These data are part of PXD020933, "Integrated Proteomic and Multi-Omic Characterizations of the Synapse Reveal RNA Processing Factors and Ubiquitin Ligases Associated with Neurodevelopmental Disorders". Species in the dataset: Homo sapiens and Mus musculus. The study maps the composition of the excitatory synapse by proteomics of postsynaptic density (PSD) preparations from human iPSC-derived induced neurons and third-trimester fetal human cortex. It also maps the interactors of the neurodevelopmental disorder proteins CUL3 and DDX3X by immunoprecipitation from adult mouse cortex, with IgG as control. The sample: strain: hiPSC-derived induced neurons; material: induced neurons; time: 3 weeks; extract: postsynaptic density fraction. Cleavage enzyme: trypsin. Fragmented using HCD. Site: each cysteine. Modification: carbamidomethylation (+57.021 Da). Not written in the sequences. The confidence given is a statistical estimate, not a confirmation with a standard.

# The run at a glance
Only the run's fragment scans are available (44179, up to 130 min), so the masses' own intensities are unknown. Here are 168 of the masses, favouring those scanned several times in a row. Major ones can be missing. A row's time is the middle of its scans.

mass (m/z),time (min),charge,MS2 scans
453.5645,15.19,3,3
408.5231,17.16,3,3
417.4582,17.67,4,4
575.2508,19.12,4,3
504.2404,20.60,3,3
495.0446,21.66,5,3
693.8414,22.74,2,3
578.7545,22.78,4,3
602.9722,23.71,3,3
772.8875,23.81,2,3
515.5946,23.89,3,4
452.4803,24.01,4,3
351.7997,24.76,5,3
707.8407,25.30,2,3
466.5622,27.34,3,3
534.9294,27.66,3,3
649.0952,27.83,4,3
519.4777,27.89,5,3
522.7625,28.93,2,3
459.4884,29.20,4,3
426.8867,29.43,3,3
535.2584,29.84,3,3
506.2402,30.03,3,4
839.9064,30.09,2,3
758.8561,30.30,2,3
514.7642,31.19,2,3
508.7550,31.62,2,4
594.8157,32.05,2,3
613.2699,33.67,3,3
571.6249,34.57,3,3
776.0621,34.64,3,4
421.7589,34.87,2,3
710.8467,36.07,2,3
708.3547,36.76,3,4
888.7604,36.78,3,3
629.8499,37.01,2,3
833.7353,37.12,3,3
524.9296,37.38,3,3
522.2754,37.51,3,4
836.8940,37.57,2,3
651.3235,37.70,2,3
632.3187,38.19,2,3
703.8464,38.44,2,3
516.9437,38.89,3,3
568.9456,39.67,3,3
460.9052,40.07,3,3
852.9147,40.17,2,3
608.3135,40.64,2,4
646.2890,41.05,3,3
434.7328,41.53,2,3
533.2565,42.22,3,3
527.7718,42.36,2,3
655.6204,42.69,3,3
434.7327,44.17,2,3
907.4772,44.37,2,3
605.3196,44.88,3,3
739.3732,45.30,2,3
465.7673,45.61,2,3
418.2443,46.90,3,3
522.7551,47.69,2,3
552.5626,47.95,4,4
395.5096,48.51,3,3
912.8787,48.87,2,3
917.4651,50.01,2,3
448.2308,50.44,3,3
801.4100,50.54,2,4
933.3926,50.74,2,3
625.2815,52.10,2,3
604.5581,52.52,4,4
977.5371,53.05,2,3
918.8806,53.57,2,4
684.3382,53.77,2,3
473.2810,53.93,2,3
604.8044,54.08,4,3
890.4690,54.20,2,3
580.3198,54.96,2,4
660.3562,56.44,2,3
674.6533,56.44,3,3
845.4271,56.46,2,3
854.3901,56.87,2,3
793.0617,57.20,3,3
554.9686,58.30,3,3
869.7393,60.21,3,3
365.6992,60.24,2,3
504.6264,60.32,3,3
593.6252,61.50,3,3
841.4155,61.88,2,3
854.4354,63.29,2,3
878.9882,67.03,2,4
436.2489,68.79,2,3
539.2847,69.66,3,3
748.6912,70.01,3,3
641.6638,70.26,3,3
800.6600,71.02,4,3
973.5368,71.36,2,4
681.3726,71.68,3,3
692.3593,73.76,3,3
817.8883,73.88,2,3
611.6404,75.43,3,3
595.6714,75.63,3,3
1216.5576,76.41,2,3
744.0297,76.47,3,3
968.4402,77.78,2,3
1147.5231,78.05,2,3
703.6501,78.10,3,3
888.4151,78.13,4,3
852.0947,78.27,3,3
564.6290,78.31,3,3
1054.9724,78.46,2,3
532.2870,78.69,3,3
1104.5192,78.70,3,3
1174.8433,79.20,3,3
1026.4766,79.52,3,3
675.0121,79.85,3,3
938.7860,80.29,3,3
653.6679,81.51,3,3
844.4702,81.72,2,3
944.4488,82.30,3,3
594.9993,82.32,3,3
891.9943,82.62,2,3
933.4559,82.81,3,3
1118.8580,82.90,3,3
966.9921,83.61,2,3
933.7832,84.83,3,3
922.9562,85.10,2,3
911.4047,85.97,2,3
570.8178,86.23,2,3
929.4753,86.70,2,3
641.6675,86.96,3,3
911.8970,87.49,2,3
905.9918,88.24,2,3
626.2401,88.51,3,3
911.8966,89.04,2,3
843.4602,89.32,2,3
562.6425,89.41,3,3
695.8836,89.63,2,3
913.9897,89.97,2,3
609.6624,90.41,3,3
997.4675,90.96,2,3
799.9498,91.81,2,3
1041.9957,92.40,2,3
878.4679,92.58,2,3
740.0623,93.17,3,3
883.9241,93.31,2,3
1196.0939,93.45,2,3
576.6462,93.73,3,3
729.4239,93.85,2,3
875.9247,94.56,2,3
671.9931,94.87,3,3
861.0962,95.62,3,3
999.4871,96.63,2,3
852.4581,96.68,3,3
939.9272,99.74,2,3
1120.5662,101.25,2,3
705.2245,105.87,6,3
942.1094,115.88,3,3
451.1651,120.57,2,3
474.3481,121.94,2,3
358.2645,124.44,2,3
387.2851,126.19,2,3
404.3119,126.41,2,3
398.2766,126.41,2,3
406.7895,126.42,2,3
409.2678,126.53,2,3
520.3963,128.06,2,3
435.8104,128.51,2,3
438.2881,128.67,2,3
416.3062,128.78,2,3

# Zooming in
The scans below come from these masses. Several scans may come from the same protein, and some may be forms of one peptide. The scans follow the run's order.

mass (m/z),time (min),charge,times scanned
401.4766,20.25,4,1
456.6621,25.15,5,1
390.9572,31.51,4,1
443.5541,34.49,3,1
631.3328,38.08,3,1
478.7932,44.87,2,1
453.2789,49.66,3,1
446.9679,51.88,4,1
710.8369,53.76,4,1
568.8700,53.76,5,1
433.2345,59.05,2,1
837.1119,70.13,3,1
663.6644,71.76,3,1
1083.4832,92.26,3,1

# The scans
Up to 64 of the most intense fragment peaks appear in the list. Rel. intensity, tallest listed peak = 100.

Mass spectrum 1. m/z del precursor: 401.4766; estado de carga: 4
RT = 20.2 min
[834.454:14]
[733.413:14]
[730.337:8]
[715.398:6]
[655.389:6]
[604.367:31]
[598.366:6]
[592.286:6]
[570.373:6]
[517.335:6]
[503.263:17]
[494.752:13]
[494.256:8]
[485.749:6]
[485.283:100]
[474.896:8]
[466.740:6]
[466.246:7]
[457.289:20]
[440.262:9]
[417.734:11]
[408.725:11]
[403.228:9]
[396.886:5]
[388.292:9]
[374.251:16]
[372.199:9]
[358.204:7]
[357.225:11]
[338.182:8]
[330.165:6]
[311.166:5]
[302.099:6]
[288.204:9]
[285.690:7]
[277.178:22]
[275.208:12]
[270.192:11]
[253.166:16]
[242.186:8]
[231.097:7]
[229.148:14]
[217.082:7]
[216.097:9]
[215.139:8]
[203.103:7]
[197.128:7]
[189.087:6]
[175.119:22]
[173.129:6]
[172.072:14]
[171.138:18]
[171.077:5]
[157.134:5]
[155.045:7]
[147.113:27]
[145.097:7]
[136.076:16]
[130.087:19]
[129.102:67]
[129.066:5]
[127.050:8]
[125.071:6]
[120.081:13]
Sequence: IRSQIGNTESELKK (prob. 99%)
Source protein: Ganglioside-induced differentiation-associated protein 1 (GDAP1, Q8TB36)
Peak labels: y1-H2O (129.102); y1-NH3 (130.087); y1 (147.113); int. GN (172.072); int. ES-CO (189.087); int. TE-CO (203.103); int. SQ (216.097); int. ES (217.082); int. TE (231.097); int. LK (242.186); b2-NH3 (253.166); b2 (270.192); y2 (275.208); int. SEL (330.165); b3 (357.225); y6-H2O(2+) (358.204); int. RSQ (372.199); y3 (388.292); y7-H2O(2+) (408.725); y7(2+) (417.734); a4 (457.289); b4 (485.283); y9-H2O(2+) (494.256); y9-NH3(2+) (494.752); y9(2+) (503.263); y4 (517.335); a5 (570.373); b5 (598.366); y5 (604.367); b6 (655.389); y6-H2O (715.398); y6 (733.413); y7 (834.454)

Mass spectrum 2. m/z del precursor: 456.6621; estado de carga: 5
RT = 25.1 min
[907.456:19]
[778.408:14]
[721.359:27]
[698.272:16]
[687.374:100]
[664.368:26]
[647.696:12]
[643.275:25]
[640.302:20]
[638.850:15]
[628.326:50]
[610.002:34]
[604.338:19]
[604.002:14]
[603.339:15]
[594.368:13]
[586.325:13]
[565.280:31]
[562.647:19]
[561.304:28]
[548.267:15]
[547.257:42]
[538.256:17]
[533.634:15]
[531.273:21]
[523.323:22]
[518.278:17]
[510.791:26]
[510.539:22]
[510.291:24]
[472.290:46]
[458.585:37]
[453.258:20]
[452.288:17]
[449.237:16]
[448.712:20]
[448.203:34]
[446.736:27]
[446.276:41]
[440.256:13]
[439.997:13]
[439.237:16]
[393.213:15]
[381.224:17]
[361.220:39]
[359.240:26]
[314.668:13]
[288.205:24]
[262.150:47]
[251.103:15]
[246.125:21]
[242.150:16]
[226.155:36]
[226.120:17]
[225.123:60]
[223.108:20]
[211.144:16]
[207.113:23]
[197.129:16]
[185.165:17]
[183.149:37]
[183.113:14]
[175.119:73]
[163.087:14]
Sequence: not identified

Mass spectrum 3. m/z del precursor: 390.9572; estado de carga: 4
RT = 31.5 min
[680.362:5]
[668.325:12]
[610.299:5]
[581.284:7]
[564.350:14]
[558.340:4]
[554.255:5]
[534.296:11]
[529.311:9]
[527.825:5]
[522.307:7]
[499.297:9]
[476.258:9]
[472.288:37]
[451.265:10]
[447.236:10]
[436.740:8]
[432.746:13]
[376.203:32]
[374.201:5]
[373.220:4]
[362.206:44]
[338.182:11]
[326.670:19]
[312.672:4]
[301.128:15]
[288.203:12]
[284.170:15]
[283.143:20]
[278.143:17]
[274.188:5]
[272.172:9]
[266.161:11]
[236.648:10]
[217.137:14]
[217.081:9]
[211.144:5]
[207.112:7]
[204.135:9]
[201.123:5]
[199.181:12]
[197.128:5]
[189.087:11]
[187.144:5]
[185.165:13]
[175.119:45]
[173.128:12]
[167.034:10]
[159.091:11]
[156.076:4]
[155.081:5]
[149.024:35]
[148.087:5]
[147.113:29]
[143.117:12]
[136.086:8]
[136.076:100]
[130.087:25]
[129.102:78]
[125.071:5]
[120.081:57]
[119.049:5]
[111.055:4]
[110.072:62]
Sequence: HGGRFPVLSYYHK (prob. 99%)
Source protein: Myotubularin-related protein 9 (MTMR9, Q96QG7)
Peak labels: imm. H (110.072); imm. F (120.081); y1-H2O (129.102); y1-NH3 (130.087); imm. Y (136.076); y1 (147.113); y2-H2O (266.161); b5(2+) (278.143); y2 (284.170); b6(2+) (326.670); b7(2+) (376.203); b8(2+) (432.746); y3 (447.236); b9(2+) (476.258); y4 (610.299)

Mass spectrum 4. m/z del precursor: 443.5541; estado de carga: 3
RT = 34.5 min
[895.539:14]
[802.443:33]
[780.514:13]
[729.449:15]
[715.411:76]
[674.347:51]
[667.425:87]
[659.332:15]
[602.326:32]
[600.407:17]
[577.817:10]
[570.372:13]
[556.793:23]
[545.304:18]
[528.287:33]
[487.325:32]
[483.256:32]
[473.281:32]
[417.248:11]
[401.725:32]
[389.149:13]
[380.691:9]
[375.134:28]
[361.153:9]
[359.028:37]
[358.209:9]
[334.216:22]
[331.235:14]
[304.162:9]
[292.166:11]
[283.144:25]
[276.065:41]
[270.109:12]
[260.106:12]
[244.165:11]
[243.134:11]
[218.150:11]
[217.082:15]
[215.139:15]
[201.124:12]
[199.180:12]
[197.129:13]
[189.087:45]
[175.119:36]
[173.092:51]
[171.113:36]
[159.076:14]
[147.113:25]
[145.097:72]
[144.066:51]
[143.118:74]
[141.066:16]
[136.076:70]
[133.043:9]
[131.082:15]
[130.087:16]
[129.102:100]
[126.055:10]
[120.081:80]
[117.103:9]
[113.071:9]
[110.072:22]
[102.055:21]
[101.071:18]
Sequence: DTFYKEQLER (prob. 99%)
Source protein: MICOS complex subunit MIC25 (CHCHD6, Q9BRQ6)
Peak labels: imm. Q (101.071); imm. E (102.055); imm. F (120.081); imm. Y (136.076); y1 (175.119); a2 (189.087); b2 (217.082); y2 (304.162); y6(2+) (401.725); y3 (417.248); y7(2+) (483.256); y4 (545.304); y8(2+) (556.793); y5 (674.347); y6 (802.443)
Looks chimeric with: TAVCDIPPRGLK, 3+, precursor 442.91. Ions: y1 (147.113); b2 (173.092); y5 (570.372); y6 (667.425); y7 (780.514); y8 (895.539)

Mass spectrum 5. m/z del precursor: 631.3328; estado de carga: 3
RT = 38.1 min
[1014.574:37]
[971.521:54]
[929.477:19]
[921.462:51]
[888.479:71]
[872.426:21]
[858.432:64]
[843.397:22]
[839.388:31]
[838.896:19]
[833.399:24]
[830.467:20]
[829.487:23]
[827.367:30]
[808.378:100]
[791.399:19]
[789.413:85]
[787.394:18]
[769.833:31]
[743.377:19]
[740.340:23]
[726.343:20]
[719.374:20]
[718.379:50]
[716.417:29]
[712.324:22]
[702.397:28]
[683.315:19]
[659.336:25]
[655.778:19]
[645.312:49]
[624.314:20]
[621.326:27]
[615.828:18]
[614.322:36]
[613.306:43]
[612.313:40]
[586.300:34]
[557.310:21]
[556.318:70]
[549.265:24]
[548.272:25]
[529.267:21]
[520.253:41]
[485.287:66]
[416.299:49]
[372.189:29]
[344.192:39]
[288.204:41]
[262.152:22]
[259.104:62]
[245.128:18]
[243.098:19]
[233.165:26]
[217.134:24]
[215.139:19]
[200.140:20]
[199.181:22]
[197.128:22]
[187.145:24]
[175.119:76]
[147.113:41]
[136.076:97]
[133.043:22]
Sequence: KAVSEQSGAIIYCPVNR (prob. 90%)
Source protein: SH2 domain-containing protein 3C (SH2D3C, Q8N5H7)
Peak labels: imm. C(cam) (133.043); imm. Y (136.076); y1 (175.119); b2 (200.140); y4 (485.287); b12-NH3(2+) (615.828); y5 (645.312); b8 (787.394); y6 (808.378); b9 (858.432); y7 (921.462); b10 (971.521)
Looks chimeric with: FPGQLNADLRK, 2+, precursor 629.85. Ions: y1 (147.113); b2 (245.128); y3 (416.299); y7 (829.487); b8 (843.397); y9 (1014.574)

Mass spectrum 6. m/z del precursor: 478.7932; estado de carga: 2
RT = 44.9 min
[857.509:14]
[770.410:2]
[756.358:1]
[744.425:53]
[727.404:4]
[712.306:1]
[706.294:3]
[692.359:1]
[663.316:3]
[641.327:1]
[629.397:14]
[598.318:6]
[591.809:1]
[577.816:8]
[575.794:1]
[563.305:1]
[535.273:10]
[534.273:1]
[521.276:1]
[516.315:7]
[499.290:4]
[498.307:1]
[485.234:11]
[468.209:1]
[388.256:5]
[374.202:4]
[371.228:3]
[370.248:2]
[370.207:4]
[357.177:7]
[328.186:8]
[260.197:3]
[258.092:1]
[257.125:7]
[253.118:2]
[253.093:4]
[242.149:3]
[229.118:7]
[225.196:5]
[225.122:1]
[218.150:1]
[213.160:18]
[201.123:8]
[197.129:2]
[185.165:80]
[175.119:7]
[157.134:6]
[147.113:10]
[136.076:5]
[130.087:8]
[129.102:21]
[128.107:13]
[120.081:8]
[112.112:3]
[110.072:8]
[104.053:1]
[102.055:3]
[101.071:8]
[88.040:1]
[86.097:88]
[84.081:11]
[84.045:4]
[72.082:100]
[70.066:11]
Sequence: VLDLQQIK (prob. 99%)
Source protein: 26S proteasome non-ATPase regulatory subunit 13 (PSMD13, Q9UNM6)
Peak labels: imm. V (72.082); imm. Q-NH3 (84.045); imm. K-NH3 (84.081); imm. L/I (86.097); imm. D (88.040); imm. Q (101.071); y1-H2O (129.102); y1-NH3 (130.087); y1 (147.113); a2 (185.165); int. LD-CO (201.123); b2 (213.160); int. LD (229.118); int. LQ (242.149); int. QQ (257.125); y2 (260.197); b3 (328.186); int. DLQ (357.177); int. LQQ (370.207); y3-NH3 (371.228); y3 (388.256); int. DLQQ (485.234); y4-H2O (498.307); y4-NH3 (499.290); y4 (516.315); y5 (629.397); y6-NH3 (727.404); y6 (744.425); y7 (857.509)

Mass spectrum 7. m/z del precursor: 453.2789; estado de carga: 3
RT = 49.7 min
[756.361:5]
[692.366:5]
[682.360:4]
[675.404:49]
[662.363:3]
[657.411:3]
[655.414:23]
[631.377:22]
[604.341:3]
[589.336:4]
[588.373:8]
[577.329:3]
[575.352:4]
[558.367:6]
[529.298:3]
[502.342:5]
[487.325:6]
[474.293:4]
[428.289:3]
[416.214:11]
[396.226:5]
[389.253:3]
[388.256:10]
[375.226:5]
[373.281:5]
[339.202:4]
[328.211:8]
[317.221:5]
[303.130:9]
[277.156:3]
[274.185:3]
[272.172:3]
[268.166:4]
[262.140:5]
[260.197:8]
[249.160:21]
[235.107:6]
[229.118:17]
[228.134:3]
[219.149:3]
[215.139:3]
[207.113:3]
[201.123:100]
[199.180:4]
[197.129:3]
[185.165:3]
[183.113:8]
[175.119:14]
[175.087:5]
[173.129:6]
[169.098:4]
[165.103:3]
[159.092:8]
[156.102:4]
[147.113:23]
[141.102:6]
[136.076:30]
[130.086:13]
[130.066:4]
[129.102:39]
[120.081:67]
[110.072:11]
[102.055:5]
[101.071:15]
Sequence: VKISFQPAVAGIK (prob. 99%)
Source protein: Integral membrane protein 2C (ITM2C, Q9NQX7)
Peak labels: imm. Q (101.071); imm. F (120.081); y1-H2O (129.102); y1-NH3 (130.086); y1 (147.113); int. VAG (228.134); y2 (260.197); int. PAV (268.166); y3 (317.221); y7(2+) (328.211); int. PAVA (339.202); y4 (388.256); int. QPAV (396.226); b4 (428.289); y5 (487.325); y6 (558.367); b5 (575.352); y7 (655.414)

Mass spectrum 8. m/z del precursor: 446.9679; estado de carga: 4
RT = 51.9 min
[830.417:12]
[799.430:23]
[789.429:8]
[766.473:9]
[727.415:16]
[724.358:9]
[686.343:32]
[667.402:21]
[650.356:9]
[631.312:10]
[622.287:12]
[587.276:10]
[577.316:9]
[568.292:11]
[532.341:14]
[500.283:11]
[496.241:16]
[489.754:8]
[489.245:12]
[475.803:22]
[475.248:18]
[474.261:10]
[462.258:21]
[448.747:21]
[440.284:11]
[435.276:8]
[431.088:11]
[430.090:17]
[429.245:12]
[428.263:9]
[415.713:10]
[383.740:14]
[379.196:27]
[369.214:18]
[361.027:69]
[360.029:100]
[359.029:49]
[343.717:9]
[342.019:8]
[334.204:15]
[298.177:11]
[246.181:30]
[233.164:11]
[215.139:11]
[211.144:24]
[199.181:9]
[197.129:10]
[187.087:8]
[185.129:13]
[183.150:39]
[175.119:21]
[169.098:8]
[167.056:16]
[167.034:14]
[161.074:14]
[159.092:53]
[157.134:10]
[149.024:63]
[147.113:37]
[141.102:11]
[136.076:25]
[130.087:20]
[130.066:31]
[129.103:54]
Sequence: GMKDRLEFWCTDVK (prob. 90%)
Source protein: 26S proteasome non-ATPase regulatory subunit 13 (PSMD13, Q9UNM6)
Peak labels: y1-H2O (129.103); y1-NH3 (130.087); y1 (147.113); imm. W (159.092); a2 (161.074); y2 (246.181); b7(2+) (415.713); y4 (462.258); b8(2+) (489.245); y5 (622.287); b7 (830.417)
Looks chimeric with: SPIAPEELALVHNLRK, 4+, precursor 447.51. Ions: b3 (298.177); b4 (369.214); y5 (667.402); y6 (766.473)

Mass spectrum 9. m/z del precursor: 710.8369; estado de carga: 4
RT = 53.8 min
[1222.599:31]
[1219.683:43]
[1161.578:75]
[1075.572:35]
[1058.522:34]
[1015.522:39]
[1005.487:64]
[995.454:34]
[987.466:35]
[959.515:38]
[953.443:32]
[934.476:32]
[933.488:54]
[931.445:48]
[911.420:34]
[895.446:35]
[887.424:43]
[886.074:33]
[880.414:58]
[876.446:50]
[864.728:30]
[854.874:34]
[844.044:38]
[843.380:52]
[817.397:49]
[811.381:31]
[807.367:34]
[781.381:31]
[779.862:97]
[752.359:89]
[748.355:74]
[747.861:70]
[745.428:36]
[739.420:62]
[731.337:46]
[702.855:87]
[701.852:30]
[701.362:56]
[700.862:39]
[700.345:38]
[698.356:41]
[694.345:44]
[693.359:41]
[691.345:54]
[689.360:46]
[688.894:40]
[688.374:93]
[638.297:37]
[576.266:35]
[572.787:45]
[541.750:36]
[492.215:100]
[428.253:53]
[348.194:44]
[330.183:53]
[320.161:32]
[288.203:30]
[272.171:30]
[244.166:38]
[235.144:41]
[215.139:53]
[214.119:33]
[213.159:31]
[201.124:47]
Sequence: ALKCEEHDVSLPLSEHNEPWFM(ox)R (prob. 90%)
Source protein: Ganglioside-induced differentiation-associated protein 1 (GDAP1, Q8TB36)
Peak labels: b8(2+) (492.215); b9(2+) (541.750); b10-H2O(2+) (576.266); b6 (731.337); y12-CH4SO(2+) (747.861); y5 (752.359); y12(2+) (779.862); b14-H2O(2+) (781.381); y6-CH4SO (817.397); y20(3+) (843.380); y21(3+) (886.074); y7-CH4SO (931.445); y7 (995.454)

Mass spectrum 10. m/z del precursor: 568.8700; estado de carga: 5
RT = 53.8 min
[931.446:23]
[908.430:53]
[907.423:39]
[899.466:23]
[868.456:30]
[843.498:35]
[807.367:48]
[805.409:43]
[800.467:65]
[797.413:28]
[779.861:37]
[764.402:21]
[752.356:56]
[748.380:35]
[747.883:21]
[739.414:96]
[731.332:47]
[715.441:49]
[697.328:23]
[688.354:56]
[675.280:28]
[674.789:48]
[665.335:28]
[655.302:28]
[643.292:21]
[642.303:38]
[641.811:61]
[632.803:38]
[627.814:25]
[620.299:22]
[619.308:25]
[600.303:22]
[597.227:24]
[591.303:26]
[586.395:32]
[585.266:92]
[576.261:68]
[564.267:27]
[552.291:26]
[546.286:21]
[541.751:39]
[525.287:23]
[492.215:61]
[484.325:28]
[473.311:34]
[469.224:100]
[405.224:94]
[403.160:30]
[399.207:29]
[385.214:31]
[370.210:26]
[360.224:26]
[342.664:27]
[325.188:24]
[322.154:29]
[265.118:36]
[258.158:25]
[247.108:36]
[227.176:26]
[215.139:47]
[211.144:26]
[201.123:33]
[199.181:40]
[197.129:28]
Same neutral mass as scan 9, at another charge and at about the same time. Recurring here: that scan's b6, b8(2+), b9(2+), y5 and y12(2+).
Sequence: ALKCEEHDVSLPLSEHNEPWFM(ox)R (prob. 90%)
Source protein: Ganglioside-induced differentiation-associated protein 1 (GDAP1, Q8TB36)
Peak labels: y2-CH4SO (258.158); y2 (322.154); y3-CH4SO (405.224); y3 (469.224); b8(2+) (492.215); b9(2+) (541.751); b10-H2O(2+) (576.261); b10(2+) (585.266); y4-CH4SO (591.303); b11-H2O(2+) (632.803); b11(2+) (641.811); y4 (655.302); y10(2+) (674.789); y5-CH4SO (688.354); b6 (731.332); y5 (752.356); y12(2+) (779.861); y7-CH4SO (931.446)
Looks chimeric with: EYQELLNVK, 2+, precursor 568.31. Ions: y3 (360.224); y4 (473.311); y5 (586.395); y7 (843.498)

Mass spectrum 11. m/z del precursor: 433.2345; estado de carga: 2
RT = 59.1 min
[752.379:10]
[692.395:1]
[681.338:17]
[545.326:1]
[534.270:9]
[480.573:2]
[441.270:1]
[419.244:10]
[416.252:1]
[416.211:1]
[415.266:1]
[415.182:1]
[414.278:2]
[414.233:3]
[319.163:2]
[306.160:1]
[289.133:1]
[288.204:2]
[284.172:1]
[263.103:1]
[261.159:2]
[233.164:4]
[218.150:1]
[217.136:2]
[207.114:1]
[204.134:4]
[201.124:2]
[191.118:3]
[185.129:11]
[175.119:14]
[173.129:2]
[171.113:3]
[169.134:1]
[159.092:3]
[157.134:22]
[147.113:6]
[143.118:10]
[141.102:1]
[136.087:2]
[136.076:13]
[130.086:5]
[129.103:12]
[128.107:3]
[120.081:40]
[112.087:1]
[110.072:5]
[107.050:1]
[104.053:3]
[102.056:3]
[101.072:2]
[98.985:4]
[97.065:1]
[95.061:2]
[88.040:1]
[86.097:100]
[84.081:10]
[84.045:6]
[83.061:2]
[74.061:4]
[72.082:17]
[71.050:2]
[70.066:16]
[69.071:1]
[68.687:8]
Sequence: LAFDIMR (prob. 99%)
Source protein: Histone-lysine N-methyltransferase SMYD3 (SMYD3, Q9H7B4)
Peak labels: imm. L/I (86.097); imm. D (88.040); imm. M (104.053); imm. R-NH3 (112.087); imm. F (120.081); a2 (157.134); y1 (175.119); b2 (185.129); int. FD (263.103); y2-NH3 (289.133); y2 (306.160); y3 (419.244); y4 (534.270); y5 (681.338); y6 (752.379)

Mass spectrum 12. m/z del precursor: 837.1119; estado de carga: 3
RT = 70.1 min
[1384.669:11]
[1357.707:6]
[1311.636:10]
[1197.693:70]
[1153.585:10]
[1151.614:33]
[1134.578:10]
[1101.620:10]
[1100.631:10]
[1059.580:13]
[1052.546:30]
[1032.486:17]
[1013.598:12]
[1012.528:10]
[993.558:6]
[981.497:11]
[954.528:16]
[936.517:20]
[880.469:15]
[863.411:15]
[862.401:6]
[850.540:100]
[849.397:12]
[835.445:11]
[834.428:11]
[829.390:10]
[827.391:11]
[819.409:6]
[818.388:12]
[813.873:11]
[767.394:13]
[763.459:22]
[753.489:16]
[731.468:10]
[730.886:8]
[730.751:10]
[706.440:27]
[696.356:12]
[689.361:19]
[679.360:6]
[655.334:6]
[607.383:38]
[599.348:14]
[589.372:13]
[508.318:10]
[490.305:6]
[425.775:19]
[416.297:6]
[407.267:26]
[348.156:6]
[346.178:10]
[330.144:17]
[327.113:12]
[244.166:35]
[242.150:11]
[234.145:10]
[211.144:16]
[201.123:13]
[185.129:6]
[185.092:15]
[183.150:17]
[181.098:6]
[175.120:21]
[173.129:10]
Sequence: LSYVNKEFAVCPSYPPIVTVPK picked at isotope +1 (prob. 99%)
Source protein: Myotubularin-related protein 9 (MTMR9, Q96QG7)
Peak labels: a2 (173.129); int. PI-CO (183.150); int. PS (185.092); b2 (201.123); int. PI (211.144); y2 (244.166); int. EFA-H2O (330.144); b3-H2O (346.178); int. EFA (348.156); int. PPIV (407.267); y8(2+) (425.775); y11(2+) (599.348); int. PPIVTV (607.383); y12(2+) (679.360); y7 (753.489); b7 (834.428); y8 (850.540); b8 (981.497); y9 (1013.598); b9 (1052.546); y10 (1100.631); b10-NH3 (1134.578); b10 (1151.614); y11 (1197.693); b11 (1311.636); y12 (1357.707)

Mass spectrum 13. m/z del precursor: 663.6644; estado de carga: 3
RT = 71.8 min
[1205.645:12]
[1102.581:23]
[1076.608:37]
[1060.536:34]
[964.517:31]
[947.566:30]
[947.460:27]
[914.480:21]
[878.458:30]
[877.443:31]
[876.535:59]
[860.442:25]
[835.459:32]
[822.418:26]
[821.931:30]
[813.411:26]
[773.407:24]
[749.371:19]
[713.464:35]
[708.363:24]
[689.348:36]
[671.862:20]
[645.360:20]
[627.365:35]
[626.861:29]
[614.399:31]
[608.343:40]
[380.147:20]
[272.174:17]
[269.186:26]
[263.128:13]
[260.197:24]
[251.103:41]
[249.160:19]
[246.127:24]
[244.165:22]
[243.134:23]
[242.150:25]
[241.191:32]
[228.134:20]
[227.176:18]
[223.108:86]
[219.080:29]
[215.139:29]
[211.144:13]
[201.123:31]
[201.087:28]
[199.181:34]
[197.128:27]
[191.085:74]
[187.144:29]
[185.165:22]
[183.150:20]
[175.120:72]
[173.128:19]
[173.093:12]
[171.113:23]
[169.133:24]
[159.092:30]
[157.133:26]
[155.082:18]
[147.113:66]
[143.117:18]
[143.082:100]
Sequence: SMQNWHQLENLSNFIK (prob. 90%)
Source protein: Calponin-2 (CNN2, Q99439)
Peak labels: y1 (147.113); imm. W (159.092); a2 (191.085); b2 (219.080); y2 (260.197); y5 (608.343); y11(2+) (671.862); y13-NH3(2+) (813.411); y13(2+) (821.931); y7 (835.459); y14-NH3(2+) (877.443); y8 (964.517); y10 (1205.645)
Looks chimeric with: SYEAYVLNIVR, 2+, precursor 663.86. Ions: y1 (175.120); b2 (251.103); b3 (380.147); y5 (614.399); y6 (713.464); y7 (876.535); y8 (947.566); y9 (1076.608)

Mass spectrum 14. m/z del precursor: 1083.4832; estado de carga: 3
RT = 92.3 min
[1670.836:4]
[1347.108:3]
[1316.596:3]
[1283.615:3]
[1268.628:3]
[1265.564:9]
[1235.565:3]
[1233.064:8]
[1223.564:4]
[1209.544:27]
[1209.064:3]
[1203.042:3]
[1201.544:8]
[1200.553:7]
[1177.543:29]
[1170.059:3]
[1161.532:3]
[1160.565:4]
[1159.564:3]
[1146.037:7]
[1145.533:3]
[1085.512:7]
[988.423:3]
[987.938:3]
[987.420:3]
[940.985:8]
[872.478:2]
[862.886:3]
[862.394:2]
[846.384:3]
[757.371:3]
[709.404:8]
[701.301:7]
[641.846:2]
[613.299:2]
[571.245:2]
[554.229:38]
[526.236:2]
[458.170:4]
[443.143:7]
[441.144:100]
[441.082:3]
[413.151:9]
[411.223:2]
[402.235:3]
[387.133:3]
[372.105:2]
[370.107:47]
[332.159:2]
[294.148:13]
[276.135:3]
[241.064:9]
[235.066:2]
Sequence: no reliable match

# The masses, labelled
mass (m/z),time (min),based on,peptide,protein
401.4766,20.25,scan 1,IRSQIGNTESELKK,GDAP1
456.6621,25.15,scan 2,unknown,-
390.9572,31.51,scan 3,HGGRFPVLSYYHK,MTMR9
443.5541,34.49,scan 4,DTFYKEQLER,CHCHD6
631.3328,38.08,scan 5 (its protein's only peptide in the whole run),KAVSEQSGAIIYCPVNR,SH2D3C (rests on one peptide)
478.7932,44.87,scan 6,VLDLQQIK,PSMD13
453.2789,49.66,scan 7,VKISFQPAVAGIK,ITM2C
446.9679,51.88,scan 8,GMKDRLEFWCTDVK,PSMD13
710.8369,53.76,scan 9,ALKCEEHDVSLPLSEHNEPWFM(ox)R,GDAP1
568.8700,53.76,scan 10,ALKCEEHDVSLPLSEHNEPWFM(ox)R,GDAP1
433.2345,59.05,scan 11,LAFDIMR,SMYD3
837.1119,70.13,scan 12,LSYVNKEFAVCPSYPPIVTVPK picked at isotope +1,MTMR9
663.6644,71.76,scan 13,SMQNWHQLENLSNFIK,CNN2
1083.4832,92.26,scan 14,unknown,-

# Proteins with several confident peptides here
- Scans 1, 9 and 10: 2 peptides of Ganglioside-induced differentiation-associated protein 1 (GDAP1, Q8TB36). These scans cover residues 48-70 and 160-173 of its 358 residues.
- Scans 3 and 12: 2 peptides of Myotubularin-related protein 9 (MTMR9, Q96QG7). These scans cover residues 145-166 and 181-193 of its 549 residues.
- Scans 6 and 8: 2 peptides of 26S proteasome non-ATPase regulatory subunit 13 (PSMD13, Q9UNM6). These scans cover residues 340-361 of its 376 residues.